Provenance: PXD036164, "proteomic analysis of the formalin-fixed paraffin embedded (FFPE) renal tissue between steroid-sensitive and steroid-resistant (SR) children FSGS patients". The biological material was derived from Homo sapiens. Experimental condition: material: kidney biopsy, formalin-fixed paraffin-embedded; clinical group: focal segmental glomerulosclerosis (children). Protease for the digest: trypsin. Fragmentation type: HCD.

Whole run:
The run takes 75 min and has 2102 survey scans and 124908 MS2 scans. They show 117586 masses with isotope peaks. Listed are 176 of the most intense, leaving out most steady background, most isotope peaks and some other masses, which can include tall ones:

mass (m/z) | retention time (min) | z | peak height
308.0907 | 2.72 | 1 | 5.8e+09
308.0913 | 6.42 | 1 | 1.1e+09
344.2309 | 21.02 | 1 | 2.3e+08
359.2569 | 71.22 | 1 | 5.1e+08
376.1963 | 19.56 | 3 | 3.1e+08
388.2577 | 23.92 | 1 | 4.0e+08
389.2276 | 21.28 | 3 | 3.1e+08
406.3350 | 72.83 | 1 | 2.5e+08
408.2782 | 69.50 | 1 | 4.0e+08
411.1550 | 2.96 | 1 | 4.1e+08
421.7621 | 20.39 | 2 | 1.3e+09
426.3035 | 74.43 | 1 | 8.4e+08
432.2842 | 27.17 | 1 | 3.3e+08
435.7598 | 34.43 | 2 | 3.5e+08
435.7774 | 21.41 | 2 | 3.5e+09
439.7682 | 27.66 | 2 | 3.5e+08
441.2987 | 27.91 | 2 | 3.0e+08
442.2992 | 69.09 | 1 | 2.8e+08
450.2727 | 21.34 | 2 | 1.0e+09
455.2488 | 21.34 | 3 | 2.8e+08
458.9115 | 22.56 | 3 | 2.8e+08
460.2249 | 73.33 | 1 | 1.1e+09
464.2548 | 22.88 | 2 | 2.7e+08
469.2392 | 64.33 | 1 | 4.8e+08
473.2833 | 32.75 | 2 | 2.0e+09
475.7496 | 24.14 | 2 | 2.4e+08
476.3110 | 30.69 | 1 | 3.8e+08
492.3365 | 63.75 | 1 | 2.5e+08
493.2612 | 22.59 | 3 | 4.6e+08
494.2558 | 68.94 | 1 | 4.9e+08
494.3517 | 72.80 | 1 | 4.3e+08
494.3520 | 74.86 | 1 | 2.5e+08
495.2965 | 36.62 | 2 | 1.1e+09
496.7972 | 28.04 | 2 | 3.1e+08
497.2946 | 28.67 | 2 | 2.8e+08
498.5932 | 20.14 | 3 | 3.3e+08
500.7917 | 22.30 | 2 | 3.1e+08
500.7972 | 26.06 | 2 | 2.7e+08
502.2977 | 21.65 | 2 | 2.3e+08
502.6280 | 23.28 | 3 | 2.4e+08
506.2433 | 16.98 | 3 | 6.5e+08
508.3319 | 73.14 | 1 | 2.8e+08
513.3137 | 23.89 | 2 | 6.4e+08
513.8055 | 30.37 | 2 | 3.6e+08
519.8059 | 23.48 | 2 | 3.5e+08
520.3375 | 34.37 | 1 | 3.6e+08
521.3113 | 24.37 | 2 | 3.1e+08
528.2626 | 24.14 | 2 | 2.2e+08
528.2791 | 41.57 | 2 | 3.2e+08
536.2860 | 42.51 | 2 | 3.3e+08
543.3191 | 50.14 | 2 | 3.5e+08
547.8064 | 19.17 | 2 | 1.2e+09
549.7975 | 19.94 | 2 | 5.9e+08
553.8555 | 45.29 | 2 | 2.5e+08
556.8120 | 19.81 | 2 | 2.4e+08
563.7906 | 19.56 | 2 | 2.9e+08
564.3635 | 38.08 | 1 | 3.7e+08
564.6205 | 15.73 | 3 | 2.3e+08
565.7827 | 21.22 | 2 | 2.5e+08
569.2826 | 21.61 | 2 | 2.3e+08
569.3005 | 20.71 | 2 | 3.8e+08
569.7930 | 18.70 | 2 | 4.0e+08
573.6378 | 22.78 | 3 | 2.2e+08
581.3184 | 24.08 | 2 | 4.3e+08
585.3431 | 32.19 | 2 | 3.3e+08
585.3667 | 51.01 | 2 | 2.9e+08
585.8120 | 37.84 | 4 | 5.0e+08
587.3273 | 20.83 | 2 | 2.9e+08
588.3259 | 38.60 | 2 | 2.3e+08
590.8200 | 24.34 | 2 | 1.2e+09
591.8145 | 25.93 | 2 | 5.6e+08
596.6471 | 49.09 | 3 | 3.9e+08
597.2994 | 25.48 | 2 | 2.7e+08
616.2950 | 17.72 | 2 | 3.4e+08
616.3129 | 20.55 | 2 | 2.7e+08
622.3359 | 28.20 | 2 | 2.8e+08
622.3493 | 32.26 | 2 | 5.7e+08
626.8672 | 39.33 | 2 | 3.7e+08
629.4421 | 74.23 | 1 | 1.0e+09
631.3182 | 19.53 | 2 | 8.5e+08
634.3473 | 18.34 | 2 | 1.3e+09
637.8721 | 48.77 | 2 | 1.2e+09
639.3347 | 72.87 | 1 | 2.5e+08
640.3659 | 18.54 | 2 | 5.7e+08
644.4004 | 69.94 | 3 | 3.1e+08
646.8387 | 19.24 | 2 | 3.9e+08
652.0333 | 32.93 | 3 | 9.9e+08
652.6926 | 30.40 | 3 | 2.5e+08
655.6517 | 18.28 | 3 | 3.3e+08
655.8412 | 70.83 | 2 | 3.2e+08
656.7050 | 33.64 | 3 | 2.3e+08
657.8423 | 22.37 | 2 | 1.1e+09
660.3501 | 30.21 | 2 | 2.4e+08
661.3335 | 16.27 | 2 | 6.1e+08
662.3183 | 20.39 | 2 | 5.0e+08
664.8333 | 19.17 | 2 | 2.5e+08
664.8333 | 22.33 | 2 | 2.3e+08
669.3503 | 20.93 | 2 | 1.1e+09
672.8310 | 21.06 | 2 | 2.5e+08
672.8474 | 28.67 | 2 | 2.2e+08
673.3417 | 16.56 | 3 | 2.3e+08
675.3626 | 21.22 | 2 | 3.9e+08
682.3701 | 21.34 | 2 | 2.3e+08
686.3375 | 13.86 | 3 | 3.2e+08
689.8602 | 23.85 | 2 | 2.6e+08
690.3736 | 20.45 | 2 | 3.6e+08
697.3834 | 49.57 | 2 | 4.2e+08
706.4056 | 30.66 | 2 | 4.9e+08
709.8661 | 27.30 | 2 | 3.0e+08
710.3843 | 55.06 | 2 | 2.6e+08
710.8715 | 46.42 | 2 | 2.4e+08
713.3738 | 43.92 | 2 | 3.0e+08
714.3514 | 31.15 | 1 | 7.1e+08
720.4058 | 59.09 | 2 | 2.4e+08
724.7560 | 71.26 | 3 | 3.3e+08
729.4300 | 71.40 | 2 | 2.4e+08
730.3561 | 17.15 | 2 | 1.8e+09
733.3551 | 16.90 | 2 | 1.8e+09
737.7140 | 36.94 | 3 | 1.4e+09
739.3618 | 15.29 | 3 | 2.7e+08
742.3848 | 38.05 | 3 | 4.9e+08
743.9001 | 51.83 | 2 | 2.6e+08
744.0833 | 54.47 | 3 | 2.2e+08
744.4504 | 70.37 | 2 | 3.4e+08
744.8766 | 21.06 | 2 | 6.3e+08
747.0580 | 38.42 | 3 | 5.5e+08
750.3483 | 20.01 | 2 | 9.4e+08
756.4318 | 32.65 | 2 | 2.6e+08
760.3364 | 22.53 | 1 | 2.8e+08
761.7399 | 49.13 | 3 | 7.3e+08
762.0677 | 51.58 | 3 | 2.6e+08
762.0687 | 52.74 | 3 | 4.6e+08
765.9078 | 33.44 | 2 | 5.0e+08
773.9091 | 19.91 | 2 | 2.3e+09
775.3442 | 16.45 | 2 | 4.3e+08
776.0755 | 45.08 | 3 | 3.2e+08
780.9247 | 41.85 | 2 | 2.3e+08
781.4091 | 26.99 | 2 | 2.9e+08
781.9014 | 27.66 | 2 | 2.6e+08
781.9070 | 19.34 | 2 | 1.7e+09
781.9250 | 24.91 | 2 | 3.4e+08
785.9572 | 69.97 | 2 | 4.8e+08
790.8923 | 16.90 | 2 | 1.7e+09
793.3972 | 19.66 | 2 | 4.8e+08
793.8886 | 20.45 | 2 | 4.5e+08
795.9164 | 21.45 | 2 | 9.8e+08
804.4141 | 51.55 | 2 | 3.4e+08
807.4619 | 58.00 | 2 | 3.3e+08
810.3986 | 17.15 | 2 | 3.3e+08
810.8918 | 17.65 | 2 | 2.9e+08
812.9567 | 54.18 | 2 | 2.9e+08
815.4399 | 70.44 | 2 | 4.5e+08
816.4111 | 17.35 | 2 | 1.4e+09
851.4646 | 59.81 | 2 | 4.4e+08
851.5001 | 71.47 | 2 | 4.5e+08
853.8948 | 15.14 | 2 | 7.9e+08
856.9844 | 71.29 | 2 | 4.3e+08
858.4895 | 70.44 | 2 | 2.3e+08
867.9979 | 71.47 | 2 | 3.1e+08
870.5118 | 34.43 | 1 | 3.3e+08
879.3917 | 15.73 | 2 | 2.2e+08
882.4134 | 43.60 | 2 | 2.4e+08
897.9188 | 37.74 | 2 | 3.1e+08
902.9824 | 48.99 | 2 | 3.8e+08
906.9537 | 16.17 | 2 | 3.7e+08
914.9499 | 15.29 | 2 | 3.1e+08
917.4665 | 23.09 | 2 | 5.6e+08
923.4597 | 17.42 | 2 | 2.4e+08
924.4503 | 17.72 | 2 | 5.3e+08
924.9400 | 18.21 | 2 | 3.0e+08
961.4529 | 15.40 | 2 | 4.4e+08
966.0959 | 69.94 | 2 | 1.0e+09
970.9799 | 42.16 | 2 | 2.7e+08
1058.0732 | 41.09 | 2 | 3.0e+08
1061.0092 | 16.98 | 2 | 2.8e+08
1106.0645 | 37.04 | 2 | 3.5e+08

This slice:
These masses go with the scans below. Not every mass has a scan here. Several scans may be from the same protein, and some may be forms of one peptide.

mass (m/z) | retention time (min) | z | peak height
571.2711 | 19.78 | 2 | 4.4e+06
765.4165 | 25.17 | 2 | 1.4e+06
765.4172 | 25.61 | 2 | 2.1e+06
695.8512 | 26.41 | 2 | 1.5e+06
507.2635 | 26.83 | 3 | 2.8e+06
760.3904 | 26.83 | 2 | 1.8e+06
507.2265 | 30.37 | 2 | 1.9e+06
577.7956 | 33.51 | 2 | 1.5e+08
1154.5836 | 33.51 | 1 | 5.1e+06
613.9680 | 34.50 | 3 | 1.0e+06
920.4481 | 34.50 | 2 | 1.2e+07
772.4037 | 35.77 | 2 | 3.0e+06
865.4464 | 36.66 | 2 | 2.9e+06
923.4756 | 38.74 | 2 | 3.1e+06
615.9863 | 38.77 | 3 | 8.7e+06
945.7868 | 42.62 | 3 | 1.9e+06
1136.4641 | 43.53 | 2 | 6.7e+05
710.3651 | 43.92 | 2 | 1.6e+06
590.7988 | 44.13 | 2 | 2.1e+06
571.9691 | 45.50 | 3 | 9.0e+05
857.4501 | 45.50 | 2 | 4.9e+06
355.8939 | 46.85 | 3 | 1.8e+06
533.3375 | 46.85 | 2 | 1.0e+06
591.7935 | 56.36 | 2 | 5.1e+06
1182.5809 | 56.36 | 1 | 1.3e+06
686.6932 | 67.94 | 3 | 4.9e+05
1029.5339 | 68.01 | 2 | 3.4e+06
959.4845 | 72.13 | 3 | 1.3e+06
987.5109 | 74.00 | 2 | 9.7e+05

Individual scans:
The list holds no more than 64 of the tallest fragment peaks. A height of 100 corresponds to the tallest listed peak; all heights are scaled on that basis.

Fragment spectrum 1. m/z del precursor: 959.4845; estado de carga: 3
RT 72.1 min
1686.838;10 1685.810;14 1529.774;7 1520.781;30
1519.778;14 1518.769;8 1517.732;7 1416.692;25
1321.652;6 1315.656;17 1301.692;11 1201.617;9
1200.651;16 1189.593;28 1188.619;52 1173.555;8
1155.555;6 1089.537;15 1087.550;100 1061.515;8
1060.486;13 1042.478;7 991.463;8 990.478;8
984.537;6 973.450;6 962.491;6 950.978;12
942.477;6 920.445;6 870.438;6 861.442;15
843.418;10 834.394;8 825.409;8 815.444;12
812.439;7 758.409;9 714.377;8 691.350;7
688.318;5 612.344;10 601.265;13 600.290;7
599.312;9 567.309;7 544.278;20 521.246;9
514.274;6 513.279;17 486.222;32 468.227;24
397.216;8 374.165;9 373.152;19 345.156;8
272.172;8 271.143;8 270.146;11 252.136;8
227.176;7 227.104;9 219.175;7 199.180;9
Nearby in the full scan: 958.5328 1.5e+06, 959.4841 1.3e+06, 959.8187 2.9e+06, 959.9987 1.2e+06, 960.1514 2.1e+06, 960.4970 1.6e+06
Peptide: LLSMNEMTASLPATTDLPEFFVASYK (99%)
What each peak is:
397.22 → y3
567.31 → y5
714.38 → y6
861.44 → y7
990.48 → y8
1087.55 → y9
544.28 → y9(2+)
1200.65 → y10
1315.66 → y11
1416.69 → y12
1517.73 → y13
1685.81 → y15
843.42 → y15(2+)
227.18 → b2
688.32 → b6
991.46 → b9
973.45 → b9-H2O
1060.49 → b10-H2O
1173.56 → b11-H2O
199.18 → a2

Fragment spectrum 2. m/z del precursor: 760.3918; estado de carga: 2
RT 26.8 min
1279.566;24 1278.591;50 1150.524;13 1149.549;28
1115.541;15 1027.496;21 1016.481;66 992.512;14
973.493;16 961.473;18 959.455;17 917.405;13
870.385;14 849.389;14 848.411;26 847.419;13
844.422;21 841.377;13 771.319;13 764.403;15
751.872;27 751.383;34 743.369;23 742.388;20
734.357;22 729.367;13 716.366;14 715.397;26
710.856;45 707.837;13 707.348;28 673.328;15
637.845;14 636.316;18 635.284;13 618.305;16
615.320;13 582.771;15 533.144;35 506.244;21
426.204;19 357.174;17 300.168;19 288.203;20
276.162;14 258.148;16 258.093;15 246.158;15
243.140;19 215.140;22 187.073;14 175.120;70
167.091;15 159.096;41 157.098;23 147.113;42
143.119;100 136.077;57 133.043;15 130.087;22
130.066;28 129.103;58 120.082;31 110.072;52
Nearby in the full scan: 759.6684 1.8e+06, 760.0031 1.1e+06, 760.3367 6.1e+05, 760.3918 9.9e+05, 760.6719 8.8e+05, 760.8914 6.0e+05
Peptide: VK(me)EGMNIVEAMER (90%)
What each peak is:
175.12 → y1
506.24 → y4
635.28 → y5
734.36 → y6
961.47 → y8
1149.55 → y10
1278.59 → y11
710.86 → y12(2+)
673.33 → b6
751.38 → parent-H2O(2+)
751.87 → parent-NH3(2+)

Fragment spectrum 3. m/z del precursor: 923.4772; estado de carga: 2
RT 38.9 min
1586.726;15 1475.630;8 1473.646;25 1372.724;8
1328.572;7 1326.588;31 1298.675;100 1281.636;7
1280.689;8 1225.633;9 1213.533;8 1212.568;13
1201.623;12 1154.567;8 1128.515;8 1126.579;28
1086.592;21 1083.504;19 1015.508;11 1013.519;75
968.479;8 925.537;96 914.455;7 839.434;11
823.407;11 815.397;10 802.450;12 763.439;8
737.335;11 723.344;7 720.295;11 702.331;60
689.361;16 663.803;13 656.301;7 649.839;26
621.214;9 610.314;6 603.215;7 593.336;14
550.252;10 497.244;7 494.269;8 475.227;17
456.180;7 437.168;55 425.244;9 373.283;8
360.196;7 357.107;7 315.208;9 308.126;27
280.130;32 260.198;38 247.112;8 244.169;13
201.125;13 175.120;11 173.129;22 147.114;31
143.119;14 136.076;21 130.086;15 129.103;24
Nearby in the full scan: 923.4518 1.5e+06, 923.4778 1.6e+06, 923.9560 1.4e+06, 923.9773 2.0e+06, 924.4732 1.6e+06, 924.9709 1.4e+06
Peptide: SIYGEK(me)FEDENFILK (85%)
What each peak is:
147.11 → y1
260.20 → y2
373.28 → y3
763.44 → y6
1154.57 → y9
823.41 → y13(2+)
201.13 → b2
550.25 → b5
839.43 → b7
968.48 → b8
1083.50 → b9
1326.59 → b11
663.80 → b11(2+)
1473.65 → b12
737.34 → b12(2+)
129.10 → y1-H2O
130.09 → y1-NH3
173.13 → a2
136.08 → Y immonium

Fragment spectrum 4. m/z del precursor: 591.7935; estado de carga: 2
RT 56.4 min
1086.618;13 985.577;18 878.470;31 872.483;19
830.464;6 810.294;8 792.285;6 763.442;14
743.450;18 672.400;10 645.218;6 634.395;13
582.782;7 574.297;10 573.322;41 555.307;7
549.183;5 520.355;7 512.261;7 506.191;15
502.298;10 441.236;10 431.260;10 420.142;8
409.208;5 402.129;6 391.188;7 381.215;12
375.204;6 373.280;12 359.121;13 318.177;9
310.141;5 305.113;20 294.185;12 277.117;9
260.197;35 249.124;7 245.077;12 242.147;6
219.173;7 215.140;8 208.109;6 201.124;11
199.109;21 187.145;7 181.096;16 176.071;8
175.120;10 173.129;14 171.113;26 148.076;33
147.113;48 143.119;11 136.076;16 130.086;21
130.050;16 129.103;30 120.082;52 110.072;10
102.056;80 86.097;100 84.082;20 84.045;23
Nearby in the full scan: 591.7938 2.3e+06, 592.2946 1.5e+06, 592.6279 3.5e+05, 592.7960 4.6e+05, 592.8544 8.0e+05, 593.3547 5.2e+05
Against scan 3, this peptide measures about 663.37 Da lighter. The peaks in common include that scan's y1, y2, y3 and y6. Moved by the same mass: scan 3's b7 to 176.07 (b1 here), b8 to 305.11 (b2 here), b9 to 420.14 (b3 here), b12 to 810.29 (b6 here).
Peptide: (fo)-FEDENFILK (85%)
What each peak is:
147.11 → y1
260.20 → y2
373.28 → y3
520.36 → y4
634.40 → y5
763.44 → y6
878.47 → y7
176.07 → b1
305.11 → b2
420.14 → b3
549.18 → b4
810.29 → b6
129.10 → y1-H2O
130.09 → y1-NH3
402.13 → b3-H2O
645.22 → b5-H2O
792.29 → b6-H2O
148.08 → a1
277.12 → a2
582.78 → parent-H2O(2+)
245.08 → ED internal
359.12 → DEN internal
375.20 → NFI internal
506.19 → DENF internal
84.05 → E-H2O immonium
84.08 → K-NH3 immonium
86.10 → L/I immonium
102.06 → E immonium
120.08 → F immonium

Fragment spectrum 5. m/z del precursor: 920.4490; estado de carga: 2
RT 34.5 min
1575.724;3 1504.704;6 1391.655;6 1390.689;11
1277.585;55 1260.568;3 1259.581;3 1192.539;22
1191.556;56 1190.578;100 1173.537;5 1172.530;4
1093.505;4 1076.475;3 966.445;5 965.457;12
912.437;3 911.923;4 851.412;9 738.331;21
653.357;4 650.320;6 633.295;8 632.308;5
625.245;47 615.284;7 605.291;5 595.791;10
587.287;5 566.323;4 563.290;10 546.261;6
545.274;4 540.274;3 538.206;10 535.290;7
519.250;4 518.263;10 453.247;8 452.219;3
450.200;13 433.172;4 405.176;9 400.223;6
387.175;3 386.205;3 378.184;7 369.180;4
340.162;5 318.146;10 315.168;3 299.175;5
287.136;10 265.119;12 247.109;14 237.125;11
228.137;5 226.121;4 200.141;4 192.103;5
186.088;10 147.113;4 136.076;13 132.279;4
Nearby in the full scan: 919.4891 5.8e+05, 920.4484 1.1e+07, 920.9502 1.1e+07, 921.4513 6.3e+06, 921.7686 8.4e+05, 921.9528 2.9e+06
Peptide: YTANLSPQNLISC(cam)C(cam)AK (99%)
What each peak is:
147.11 → y1
378.18 → y3
538.21 → y4
625.25 → y5
738.33 → y6
851.41 → y7
965.46 → y8
1093.51 → y9
1190.58 → y10
595.79 → y10(2+)
1277.59 → y11
1390.69 → y12
1504.70 → y13
265.12 → b2
450.20 → b4
563.29 → b5
650.32 → b6
200.14 → y2-H2O
1076.48 → y9-NH3
1173.54 → y10-NH3
1259.58 → y11-H2O
1260.57 → y11-NH3
247.11 → b2-H2O
318.15 → b3-H2O
433.17 → b4-NH3
545.27 → b5-H2O
546.26 → b5-NH3
632.31 → b6-H2O
633.30 → b6-NH3
237.13 → a2
535.29 → a5
911.92 → parent-NH3(2+)
186.09 → AN internal
226.12 → PQ internal
228.14 → NL internal
287.14 → TAN internal
299.18 → ANL internal
315.17 → NLS internal
340.16 → PQN internal
386.21 → ANLS internal
400.22 → TANL internal
453.25 → PQNL internal
136.08 → Y immonium

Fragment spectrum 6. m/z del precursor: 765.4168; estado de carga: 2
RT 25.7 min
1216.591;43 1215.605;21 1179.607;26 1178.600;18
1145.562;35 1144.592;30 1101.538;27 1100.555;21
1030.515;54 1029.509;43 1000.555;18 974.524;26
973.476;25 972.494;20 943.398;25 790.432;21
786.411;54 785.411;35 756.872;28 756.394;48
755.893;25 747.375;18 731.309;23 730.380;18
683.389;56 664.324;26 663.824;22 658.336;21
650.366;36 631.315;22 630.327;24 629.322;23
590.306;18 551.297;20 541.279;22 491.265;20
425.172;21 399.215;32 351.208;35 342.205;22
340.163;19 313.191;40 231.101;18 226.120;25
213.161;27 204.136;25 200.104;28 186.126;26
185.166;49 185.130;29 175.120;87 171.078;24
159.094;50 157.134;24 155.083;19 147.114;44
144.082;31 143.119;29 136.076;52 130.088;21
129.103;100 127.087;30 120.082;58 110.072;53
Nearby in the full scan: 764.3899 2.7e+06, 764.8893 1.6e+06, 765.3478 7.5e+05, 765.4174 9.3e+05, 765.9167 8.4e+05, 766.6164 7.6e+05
Peptide: not identified

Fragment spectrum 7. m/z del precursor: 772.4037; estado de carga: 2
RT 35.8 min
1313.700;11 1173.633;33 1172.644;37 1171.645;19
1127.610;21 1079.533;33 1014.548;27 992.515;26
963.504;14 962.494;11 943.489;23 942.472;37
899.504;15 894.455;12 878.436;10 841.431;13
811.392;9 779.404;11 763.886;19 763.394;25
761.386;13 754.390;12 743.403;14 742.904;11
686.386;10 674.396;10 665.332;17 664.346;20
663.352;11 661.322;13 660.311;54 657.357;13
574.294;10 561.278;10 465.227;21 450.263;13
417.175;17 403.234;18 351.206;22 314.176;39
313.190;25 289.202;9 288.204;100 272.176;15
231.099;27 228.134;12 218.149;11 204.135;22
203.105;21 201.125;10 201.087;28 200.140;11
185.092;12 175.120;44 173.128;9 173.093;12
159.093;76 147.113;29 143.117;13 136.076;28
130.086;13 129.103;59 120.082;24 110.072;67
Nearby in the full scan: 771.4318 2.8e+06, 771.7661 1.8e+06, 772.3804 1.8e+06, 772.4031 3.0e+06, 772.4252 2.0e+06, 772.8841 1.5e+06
Peptide: TEWLDGK(fo)HVVFGK (85%)
What each peak is:
147.11 → y1
204.14 → y2
351.21 → y3
450.26 → y4
686.39 → y6
899.50 → y8
1014.55 → y9
1127.61 → y10
1313.70 → y11
657.36 → y11(2+)
231.10 → b2
417.18 → b3
129.10 → y1-H2O
130.09 → y1-NH3
203.11 → a2
763.39 → parent-H2O(2+)
763.89 → parent-NH3(2+)
403.23 → VVFG internal
110.07 → H immonium
120.08 → F immonium
159.09 → W immonium

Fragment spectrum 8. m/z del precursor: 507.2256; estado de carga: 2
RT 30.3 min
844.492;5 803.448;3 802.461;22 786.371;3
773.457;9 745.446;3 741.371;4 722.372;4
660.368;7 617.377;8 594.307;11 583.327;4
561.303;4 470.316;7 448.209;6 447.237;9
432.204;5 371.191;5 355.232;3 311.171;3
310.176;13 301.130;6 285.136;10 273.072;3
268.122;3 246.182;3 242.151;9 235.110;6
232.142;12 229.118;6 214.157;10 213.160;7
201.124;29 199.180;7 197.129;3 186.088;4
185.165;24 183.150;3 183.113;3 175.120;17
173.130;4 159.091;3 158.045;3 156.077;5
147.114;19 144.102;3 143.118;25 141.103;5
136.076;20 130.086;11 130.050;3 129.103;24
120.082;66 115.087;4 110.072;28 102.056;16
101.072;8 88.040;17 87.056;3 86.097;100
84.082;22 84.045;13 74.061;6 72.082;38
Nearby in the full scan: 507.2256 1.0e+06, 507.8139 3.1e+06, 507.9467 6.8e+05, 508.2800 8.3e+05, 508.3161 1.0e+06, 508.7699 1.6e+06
Peptide: (fo)-EDFFHYK (70%)
What each peak is:
147.11 → y1
310.18 → y2
447.24 → y3
594.31 → y4
741.37 → y5
371.19 → y5(2+)
158.05 → b1
273.07 → b2
129.10 → y1-H2O
130.09 → y1-NH3
130.05 → a1
432.20 → FFH internal
84.05 → E-H2O immonium
84.08 → K-NH3 immonium
88.04 → D immonium
102.06 → E immonium
110.07 → H immonium
120.08 → F immonium
136.08 → Y immonium

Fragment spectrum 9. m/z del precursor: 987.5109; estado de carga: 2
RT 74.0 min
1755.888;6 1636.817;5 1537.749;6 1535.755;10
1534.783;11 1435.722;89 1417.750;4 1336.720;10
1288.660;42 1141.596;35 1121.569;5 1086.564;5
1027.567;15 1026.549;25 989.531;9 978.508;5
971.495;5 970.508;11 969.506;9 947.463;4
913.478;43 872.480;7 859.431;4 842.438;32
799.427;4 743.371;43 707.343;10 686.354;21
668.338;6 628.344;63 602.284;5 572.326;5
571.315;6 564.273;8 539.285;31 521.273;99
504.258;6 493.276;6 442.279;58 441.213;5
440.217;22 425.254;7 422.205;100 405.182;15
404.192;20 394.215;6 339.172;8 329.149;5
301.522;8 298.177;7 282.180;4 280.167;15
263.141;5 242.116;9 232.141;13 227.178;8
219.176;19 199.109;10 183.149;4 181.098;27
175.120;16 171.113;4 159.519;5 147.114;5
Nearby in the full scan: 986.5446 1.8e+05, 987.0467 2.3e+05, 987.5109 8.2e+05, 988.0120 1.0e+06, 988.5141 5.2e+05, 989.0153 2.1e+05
Peptide: (fo)-VNPTVFFDIAVDGEPLGR (90%)
What each peak is:
175.12 → y1
232.14 → y2
442.28 → y4
571.32 → y5
628.34 → y6
743.37 → y7
842.44 → y8
913.48 → y9
1026.55 → y10
1141.60 → y11
1288.66 → y12
1435.72 → y13
1534.78 → y14
242.12 → b2
339.17 → b3
440.22 → b4
539.29 → b5
686.35 → b6
425.25 → y4-NH3
422.21 → b4-H2O
521.27 → b5-H2O
668.34 → b6-H2O
978.51 → parent-H2O(2+)
171.11 → AV internal
181.10 → PT-H2O internal
199.11 → PT internal
280.17 → PTV-H2O internal
298.18 → PTV internal
394.22 → VFF internal
707.34 → PTVFFD internal

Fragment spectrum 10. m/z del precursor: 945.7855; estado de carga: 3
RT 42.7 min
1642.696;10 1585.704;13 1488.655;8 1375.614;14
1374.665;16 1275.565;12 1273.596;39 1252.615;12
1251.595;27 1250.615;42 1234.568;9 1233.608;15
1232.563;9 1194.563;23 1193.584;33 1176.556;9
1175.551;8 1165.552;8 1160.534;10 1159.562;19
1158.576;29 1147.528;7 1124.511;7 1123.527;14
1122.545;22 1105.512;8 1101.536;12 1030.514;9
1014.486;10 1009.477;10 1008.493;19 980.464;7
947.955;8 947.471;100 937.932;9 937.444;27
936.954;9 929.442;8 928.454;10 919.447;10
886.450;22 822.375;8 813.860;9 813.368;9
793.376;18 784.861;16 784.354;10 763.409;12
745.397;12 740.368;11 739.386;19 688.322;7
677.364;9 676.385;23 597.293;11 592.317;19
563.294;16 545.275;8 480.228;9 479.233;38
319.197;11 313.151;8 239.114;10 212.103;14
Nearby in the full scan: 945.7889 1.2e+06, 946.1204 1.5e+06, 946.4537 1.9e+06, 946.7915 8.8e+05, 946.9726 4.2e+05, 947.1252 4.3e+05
Peptide: HTGPGILS(fo)M(ox)ANAGPNTNGSQFFIC(cam)TAK (45%)
What each peak is:
319.20 → y3
479.23 → y4
592.32 → y5
739.39 → y6
886.45 → y7
1101.54 → y9
1158.58 → y10
1193.58 → y22(2+)
239.11 → b2
563.29 → b6
676.39 → b7
1009.48 → b10
1123.53 → b11
1194.56 → b12
1251.60 → b13
784.35 → y14-NH3(2+)
545.28 → b6-H2O
1105.51 → b11-H2O
1176.56 → b12-H2O
1234.57 → b13-NH3
212.10 → GPG internal
313.15 → PNT internal
784.86 → y14-NH3(2+) iso1

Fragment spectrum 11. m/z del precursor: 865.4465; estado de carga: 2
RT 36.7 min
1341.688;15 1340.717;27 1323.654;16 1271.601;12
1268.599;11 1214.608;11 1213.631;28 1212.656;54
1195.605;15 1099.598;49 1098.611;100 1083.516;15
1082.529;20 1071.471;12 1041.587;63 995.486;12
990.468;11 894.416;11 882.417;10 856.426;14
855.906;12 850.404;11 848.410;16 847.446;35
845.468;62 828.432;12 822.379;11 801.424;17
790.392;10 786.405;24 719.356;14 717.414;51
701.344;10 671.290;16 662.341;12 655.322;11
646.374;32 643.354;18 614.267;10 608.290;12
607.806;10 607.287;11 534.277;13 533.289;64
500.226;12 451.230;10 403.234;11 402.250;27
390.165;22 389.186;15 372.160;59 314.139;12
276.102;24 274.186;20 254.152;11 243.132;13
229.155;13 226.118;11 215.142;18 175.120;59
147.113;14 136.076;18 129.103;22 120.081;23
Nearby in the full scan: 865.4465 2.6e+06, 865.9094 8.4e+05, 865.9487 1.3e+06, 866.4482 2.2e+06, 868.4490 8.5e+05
Peptide: EIM(ox)QNGPVQAIMQVR (99%)
What each peak is:
175.12 → y1
274.19 → y2
402.25 → y3
533.29 → y4
646.37 → y5
717.41 → y6
845.47 → y7
1041.59 → y9
1098.61 → y10
1212.66 → y11
1340.72 → y12
243.13 → b2
390.17 → b3
828.43 → y7-NH3
662.34 → y12-NH3(2+)
372.16 → b3-H2O
500.23 → b4-H2O
614.27 → b5-H2O
671.29 → b6-H2O
215.14 → a2
254.15 → GPV internal
276.10 → M(ox)Q internal
389.19 → IM(ox)Q internal

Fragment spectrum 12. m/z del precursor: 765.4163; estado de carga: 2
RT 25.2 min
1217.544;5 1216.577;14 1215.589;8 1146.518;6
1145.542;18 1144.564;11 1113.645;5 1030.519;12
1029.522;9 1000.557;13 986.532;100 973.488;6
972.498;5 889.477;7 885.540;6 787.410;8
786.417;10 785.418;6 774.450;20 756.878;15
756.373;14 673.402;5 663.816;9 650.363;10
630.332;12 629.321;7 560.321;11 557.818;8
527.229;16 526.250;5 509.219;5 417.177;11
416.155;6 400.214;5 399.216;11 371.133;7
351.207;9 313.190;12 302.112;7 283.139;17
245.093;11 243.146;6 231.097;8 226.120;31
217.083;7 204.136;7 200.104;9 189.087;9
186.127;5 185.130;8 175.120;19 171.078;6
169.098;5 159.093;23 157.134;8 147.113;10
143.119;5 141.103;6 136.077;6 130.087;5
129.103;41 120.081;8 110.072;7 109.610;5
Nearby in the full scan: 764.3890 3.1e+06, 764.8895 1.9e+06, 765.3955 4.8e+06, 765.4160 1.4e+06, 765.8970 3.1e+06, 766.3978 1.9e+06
Compared with scan 7, this peptide measures about 13.97 Da lighter. Shared peaks include that scan's b2, b3, y1, y2 and y3. Shifted by that mass, divided by the ion's charge: scan 7's y8 to 885.54, y9 to 1000.56, y10 to 1113.65, y11(2+) to 650.36.
Peptide: TEWLDGK(me)HVVFGK (70%)
What each peak is:
147.11 → y1
204.14 → y2
351.21 → y3
885.54 → y8
1000.56 → y9
1113.65 → y10
650.36 → y11(2+)
231.10 → b2
417.18 → b3
129.10 → y1-H2O
130.09 → y1-NH3
110.07 → H immonium
120.08 → F immonium
159.09 → W immonium

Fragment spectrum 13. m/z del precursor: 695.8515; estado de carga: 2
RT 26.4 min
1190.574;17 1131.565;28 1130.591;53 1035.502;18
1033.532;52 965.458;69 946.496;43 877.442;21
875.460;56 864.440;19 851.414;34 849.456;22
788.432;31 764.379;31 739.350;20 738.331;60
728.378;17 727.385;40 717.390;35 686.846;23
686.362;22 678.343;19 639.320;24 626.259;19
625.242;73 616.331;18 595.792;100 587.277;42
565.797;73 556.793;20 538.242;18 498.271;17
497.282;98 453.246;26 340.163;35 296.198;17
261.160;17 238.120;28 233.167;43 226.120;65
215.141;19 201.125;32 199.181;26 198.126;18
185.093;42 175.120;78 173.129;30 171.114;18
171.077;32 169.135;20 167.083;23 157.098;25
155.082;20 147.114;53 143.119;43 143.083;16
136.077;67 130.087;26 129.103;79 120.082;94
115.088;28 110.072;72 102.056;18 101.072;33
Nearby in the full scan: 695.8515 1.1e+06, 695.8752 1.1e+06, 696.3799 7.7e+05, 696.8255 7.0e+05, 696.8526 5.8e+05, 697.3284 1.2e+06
Against scan 5, the neutral mass is about 449.19 Da lighter. Recurring here: that scan's y1, y5, y6, y7, y8, y10 and y10(2+). Shifted by that mass: scan 5's b6 to 201.13 (b2 here).
Peptide: LSPQNLISC(cam)C(cam)AK (99%)
What each peak is:
147.11 → y1
625.24 → y5
738.33 → y6
851.41 → y7
965.46 → y8
1190.57 → y10
595.79 → y10(2+)
201.13 → b2
129.10 → y1-H2O
130.09 → y1-NH3
587.28 → y10-NH3(2+)
173.13 → a2
686.85 → parent-H2O(2+)
340.16 → PQN internal
453.25 → PQNL internal
101.07 → Q immonium

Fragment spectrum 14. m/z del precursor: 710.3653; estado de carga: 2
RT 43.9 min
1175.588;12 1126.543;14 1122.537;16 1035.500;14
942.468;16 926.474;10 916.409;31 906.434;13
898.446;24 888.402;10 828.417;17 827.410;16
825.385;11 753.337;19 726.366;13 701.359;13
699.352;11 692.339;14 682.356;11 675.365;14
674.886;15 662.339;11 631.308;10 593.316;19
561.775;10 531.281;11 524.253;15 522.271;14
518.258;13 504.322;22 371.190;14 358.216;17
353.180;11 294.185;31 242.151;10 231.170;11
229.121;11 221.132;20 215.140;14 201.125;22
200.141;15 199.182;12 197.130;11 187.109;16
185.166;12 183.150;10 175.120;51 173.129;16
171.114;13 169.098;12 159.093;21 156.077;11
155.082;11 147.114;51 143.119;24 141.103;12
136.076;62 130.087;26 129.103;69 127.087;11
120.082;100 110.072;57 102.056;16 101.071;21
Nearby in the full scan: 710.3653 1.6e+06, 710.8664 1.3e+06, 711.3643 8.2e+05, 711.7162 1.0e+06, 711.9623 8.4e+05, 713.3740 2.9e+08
Peptide: (fo)-GLVSHAC(cam)YPLFK (35%)
What each peak is:
147.11 → y1
294.19 → y2
504.32 → y4
827.41 → y6
898.45 → y7
1035.50 → y8
518.26 → y8(2+)
1122.54 → y9
561.78 → y9(2+)
522.27 → b5
593.32 → b6
753.34 → b7
916.41 → b8
1126.54 → b10
129.10 → y1-H2O
130.09 → y1-NH3
171.11 → a2
888.40 → a8
701.36 → parent-H2O(2+)
169.10 → VS-H2O internal
187.11 → VS internal
358.22 → PLF internal
110.07 → H immonium
120.08 → F immonium
136.08 → Y immonium

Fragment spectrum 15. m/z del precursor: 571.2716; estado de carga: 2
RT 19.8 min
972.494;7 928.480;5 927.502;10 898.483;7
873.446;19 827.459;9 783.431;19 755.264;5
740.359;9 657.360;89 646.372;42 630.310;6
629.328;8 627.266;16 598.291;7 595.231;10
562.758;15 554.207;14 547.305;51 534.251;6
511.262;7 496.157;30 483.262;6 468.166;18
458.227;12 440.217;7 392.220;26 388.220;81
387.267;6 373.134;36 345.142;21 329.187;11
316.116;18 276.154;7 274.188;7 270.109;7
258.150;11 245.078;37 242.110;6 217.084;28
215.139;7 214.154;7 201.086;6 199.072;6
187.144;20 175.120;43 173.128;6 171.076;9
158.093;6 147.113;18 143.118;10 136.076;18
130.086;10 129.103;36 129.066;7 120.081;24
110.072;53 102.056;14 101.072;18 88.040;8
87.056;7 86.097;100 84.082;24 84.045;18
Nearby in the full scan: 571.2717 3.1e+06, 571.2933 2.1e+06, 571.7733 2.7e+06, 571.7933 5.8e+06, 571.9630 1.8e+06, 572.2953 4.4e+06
Peptide: C(pyrocam)SQHVC(cam)LVR (70%)
What each peak is:
175.12 → y1
274.19 → y2
387.27 → y3
547.31 → y4
646.37 → y5
783.43 → y6
392.22 → y6(2+)
496.16 → b4
595.23 → b5
755.26 → b6
158.09 → y1-NH3
468.17 → a4
562.76 → parent-NH3(2+)
84.05 → Q-NH3 immonium
86.10 → L/I immonium
101.07 → Q immonium
110.07 → H immonium

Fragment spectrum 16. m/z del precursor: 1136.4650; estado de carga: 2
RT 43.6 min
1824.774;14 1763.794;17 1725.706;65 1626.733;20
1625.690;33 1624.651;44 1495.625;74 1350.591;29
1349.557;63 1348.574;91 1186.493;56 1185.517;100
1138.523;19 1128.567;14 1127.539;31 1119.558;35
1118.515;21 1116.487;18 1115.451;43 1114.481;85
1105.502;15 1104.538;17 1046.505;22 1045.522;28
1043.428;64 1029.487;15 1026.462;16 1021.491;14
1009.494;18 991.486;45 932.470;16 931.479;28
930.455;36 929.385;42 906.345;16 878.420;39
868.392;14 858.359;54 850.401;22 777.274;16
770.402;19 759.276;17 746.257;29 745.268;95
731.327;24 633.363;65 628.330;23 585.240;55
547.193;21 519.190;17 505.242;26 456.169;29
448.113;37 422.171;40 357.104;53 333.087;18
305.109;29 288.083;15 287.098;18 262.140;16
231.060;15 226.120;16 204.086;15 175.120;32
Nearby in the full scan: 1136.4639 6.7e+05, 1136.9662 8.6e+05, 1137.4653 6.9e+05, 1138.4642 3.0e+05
Peptide: DDGC(cam)VTEFYAANALC(cam)YC(cam)DK (99%)
What each peak is:
262.14 → y2
422.17 → y3
585.24 → y4
745.27 → y5
858.36 → y6
929.39 → y7
1043.43 → y8
1114.48 → y9
1185.52 → y10
1348.57 → y11
1495.63 → y12
1624.65 → y13
1725.71 → y14
1824.77 → y15
231.06 → b2
288.08 → b3
448.11 → b4
777.27 → b7
759.28 → b7-H2O
906.35 → b8-H2O
333.09 → DGC(cam) internal

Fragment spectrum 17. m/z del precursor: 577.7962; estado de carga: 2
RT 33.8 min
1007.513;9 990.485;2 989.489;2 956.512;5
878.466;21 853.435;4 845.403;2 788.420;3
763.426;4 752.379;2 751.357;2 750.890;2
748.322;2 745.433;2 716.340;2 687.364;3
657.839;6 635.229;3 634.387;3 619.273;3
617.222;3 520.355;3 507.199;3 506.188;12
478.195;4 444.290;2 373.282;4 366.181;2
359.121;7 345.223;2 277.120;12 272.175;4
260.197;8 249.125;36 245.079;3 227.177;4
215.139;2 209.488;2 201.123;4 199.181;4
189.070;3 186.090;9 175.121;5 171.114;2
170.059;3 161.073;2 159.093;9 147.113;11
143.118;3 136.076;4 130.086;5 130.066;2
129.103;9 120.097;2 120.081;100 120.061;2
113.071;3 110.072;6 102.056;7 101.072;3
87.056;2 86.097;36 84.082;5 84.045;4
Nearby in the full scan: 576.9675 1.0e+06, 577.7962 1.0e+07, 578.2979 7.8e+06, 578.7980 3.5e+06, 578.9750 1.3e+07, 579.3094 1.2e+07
Compared with scan 4, this peptide measures about 27.99 Da lighter. Shared peaks include that scan's y1, y2, y3, y4, y5, y6 and y7. Moved by the same mass: scan 4's b2 to 277.12.
Peptide: FEDENFILK (99%)
What each peak is:
147.11 → y1
260.20 → y2
373.28 → y3
520.36 → y4
634.39 → y5
763.43 → y6
878.47 → y7
1007.51 → y8
277.12 → b2
635.23 → b5
129.10 → y1-H2O
130.09 → y1-NH3
745.43 → y6-H2O
989.49 → y8-H2O
990.49 → y8-NH3
617.22 → b5-H2O
249.13 → a2
199.18 → IL-CO internal
227.18 → IL internal
245.08 → ED internal
359.12 → DEN internal
506.19 → DENF internal
84.05 → E-H2O immonium
84.08 → K-NH3 immonium
86.10 → L/I immonium
87.06 → N immonium
102.06 → E immonium
120.08 → F immonium

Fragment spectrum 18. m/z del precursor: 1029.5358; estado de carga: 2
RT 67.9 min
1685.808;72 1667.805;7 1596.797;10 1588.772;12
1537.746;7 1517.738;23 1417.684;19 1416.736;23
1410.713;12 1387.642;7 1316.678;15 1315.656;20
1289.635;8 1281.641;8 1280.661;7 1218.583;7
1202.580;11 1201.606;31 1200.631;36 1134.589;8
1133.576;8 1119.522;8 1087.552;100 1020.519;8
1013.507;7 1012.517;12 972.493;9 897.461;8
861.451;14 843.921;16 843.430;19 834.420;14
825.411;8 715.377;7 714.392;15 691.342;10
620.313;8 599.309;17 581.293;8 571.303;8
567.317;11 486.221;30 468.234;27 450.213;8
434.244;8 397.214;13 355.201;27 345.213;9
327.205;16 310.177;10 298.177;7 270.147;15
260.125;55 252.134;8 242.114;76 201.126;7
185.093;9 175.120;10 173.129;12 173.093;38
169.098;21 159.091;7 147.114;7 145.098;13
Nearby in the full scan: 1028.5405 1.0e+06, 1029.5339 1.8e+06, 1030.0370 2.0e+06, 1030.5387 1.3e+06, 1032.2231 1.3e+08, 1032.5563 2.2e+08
Against scan 1, this peptide measures about 818.37 Da lighter. Shared peaks include that scan's y5, y6, y7, y9, y10, y11, y13 and y15(2+). Shifted by that mass: that scan's b9 to 173.09 (b2 here).
Peptide: TASLPATTDLPEFFVASYK (99%)
What each peak is:
147.11 → y1
310.18 → y2
397.21 → y3
567.32 → y5
714.39 → y6
861.45 → y7
1087.55 → y9
1200.63 → y10
1315.66 → y11
1517.74 → y13
1588.77 → y14
843.43 → y15(2+)
173.09 → b2
260.13 → b3
972.49 → y8-H2O
834.42 → y15-H2O(2+)
242.11 → b3-H2O
355.20 → b4-H2O
145.10 → a2
1020.52 → parent-H2O(2+)
169.10 → PA internal
173.13 → SL-CO internal
201.13 → SL internal
252.13 → PAT-H2O internal
270.15 → PAT internal
298.18 → SLP internal
486.22 → PATTD internal
599.31 → PATTDL internal
620.31 → PEFFV internal

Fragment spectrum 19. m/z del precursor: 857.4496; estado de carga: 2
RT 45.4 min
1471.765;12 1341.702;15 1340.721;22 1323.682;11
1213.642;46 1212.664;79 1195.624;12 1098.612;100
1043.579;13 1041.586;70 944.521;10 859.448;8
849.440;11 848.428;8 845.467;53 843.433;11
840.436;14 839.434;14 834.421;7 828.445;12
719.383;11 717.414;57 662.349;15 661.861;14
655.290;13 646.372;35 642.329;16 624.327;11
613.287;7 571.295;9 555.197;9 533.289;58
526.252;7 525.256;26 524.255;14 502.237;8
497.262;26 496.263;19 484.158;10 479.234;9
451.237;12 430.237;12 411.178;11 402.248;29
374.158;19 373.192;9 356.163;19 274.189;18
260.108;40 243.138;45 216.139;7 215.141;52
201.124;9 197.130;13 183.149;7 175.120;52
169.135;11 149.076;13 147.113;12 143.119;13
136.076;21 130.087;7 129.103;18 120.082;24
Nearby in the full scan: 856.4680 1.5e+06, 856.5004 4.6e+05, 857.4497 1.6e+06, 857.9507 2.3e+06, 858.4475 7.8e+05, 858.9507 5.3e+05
Compared with scan 11, the neutral mass is about 15.99 Da lighter. Shared peaks include scan 11's y4, y5, y6, y7, y9, y10, y11 and y12.
Peptide: EIMQNGPVQAIMQVR (99%)
What each peak is:
175.12 → y1
274.19 → y2
402.25 → y3
533.29 → y4
646.37 → y5
717.41 → y6
845.47 → y7
944.52 → y8
1041.59 → y9
1098.61 → y10
1212.66 → y11
1340.72 → y12
1471.77 → y13
243.14 → b2
502.24 → b4
828.45 → y7-NH3
1195.62 → y11-NH3
1323.68 → y12-NH3
662.35 → y12-NH3(2+)
356.16 → b3-H2O
655.29 → b6-H2O
215.14 → a2
848.43 → parent-H2O(2+)
169.14 → PV-CO internal
197.13 → PV internal
260.11 → MQ internal
373.19 → IMQ internal

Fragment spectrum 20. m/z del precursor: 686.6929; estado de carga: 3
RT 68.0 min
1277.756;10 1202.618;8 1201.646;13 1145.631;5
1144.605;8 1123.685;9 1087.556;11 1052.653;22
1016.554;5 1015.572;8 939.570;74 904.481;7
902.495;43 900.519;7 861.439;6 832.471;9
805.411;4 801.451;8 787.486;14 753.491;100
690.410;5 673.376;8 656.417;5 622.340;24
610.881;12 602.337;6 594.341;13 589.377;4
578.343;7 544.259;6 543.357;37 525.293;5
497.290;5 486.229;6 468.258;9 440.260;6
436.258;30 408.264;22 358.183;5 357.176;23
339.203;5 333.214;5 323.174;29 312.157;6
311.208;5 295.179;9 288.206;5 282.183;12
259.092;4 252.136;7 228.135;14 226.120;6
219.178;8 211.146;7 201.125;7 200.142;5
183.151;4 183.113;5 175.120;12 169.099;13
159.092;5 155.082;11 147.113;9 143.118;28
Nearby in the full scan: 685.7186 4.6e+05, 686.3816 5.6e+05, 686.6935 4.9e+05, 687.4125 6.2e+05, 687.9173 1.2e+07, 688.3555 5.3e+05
Peptide: TASLPATTDLPEFFVASYK (35%) or ISDFGLATVFRYNNRER (10%)
The fragments do not clearly separate these candidates.
What each peak is (top candidate):
147.11 → y1
861.44 → y7
1087.56 → y9
155.08 → b2-H2O

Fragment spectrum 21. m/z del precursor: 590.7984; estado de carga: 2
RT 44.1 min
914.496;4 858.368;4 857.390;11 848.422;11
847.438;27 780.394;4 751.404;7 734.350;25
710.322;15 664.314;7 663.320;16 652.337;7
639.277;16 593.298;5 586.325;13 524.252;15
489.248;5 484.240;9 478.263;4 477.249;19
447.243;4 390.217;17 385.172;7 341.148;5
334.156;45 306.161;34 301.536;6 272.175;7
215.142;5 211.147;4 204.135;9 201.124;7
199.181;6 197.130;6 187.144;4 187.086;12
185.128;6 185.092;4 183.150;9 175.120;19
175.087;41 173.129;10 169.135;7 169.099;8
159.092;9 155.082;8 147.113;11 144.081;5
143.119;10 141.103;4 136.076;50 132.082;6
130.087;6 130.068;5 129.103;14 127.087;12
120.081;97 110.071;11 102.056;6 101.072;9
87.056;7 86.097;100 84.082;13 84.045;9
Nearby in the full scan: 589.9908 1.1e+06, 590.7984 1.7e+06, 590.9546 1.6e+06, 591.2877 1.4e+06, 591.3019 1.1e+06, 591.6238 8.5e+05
Peptide: FWIAAN(deam)SWGK (98%)
What each peak is:
147.11 → y1
204.14 → y2
390.22 → y3
477.25 → y4
663.32 → y6
734.35 → y7
847.44 → y8
334.16 → b2
447.24 → b3
129.10 → y1-H2O
130.09 → y1-NH3
306.16 → a2
185.13 → IA internal
84.08 → K-NH3 immonium
86.10 → L/I immonium
120.08 → F immonium
159.09 → W immonium

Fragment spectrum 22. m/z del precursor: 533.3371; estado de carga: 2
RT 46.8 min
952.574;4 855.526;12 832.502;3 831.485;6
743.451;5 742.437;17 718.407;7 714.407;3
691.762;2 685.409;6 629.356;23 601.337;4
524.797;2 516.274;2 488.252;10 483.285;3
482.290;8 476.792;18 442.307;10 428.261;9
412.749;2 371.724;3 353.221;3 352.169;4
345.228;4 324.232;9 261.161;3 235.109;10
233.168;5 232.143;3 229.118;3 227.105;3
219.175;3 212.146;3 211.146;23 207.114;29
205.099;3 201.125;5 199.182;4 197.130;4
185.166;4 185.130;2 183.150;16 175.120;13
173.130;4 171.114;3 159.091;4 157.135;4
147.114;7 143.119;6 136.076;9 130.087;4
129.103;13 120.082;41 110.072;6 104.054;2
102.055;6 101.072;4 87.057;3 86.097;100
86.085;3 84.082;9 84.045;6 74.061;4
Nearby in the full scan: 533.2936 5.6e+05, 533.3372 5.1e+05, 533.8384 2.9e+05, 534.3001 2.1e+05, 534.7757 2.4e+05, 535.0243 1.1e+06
Peptide: LPLIFHLGR (99%)
What each peak is:
175.12 → y1
232.14 → y2
345.23 → y3
482.29 → y4
629.36 → y5
742.44 → y6
371.72 → y6(2+)
855.53 → y7
428.26 → y7(2+)
952.57 → y8
476.79 → y8(2+)
211.15 → b2
324.23 → b3
183.15 → a2
143.12 → LG-CO internal
171.11 → LG internal
233.17 → IF-CO internal
261.16 → IF internal
86.10 → L/I immonium
110.07 → H immonium
120.08 → F immonium

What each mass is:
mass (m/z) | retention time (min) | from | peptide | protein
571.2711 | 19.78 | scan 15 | C(pyrocam)SQHVC(cam)LVR (uncertain) | TINAG, if the peptide is right
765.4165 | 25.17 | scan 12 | TEWLDGK(me)HVVFGK (uncertain) | PPIA, if the peptide is right
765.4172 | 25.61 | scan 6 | unlabelled | -
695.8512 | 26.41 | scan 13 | LSPQNLISC(cam)C(cam)AK | TINAG
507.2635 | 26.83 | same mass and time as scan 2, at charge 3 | VK(me)EGMNIVEAMER | PPIA
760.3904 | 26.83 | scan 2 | VK(me)EGMNIVEAMER | PPIA
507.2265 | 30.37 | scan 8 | (fo)-EDFFHYK (uncertain) | TINAG, if the peptide is right
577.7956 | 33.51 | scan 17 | FEDENFILK | PPIA
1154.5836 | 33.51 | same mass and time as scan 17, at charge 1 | FEDENFILK | PPIA
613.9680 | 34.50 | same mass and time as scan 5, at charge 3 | YTANLSPQNLISC(cam)C(cam)AK | TINAG
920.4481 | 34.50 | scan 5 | YTANLSPQNLISC(cam)C(cam)AK | TINAG
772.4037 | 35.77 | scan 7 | TEWLDGK(fo)HVVFGK | PPIA
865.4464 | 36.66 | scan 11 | EIM(ox)QNGPVQAIMQVR | TINAG
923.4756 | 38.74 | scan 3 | SIYGEK(me)FEDENFILK | PPIA
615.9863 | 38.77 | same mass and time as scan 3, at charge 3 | SIYGEK(me)FEDENFILK | PPIA
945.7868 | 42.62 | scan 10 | HTGPGILS(fo)M(ox)ANAGPNTNGSQFFIC(cam)TAK (only a guess) | PPIA, if the peptide is right
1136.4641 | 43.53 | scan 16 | DDGC(cam)VTEFYAANALC(cam)YC(cam)DK | TINAG
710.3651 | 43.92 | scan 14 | (fo)-GLVSHAC(cam)YPLFK (only a guess) | TINAG, if the peptide is right
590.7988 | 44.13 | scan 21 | FWIAAN(deam)SWGK | TINAG
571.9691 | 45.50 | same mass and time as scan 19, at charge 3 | EIMQNGPVQAIMQVR | TINAG
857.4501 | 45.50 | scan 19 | EIMQNGPVQAIMQVR | TINAG
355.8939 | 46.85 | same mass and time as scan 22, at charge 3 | LPLIFHLGR | GALNS
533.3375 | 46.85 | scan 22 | LPLIFHLGR | GALNS
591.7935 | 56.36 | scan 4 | (fo)-FEDENFILK | PPIA
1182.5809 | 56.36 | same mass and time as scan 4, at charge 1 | (fo)-FEDENFILK | PPIA
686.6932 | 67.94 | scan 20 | TASLPATTDLPEFFVASYK (only a guess) | TINAG, if the peptide is right
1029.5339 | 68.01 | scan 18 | TASLPATTDLPEFFVASYK | TINAG
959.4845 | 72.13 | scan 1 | LLSMNEMTASLPATTDLPEFFVASYK | TINAG
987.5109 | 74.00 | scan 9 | (fo)-VNPTVFFDIAVDGEPLGR | PPIA

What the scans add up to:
- Scans 1, 5, 11, 13, 16, 18, 19 and 21: 7 peptides of Tubulointerstitial nephritis antigen (TINAG, Q9UJW2). These scans cover residues 67-85, 201-226, 264-279, 367-381 and 431-440 of its 476 residues. Scans 8, 14, 15 and 20 may belong here too.
- Scans 2, 3, 4, 7, 9 and 17: 5 peptides of Peptidyl-prolyl cis-trans isomerase A (PPIA, P62937). These scans cover residues 2-19, 77-91 and 119-144 of its 165 residues. Scans 10 and 12 may belong here too.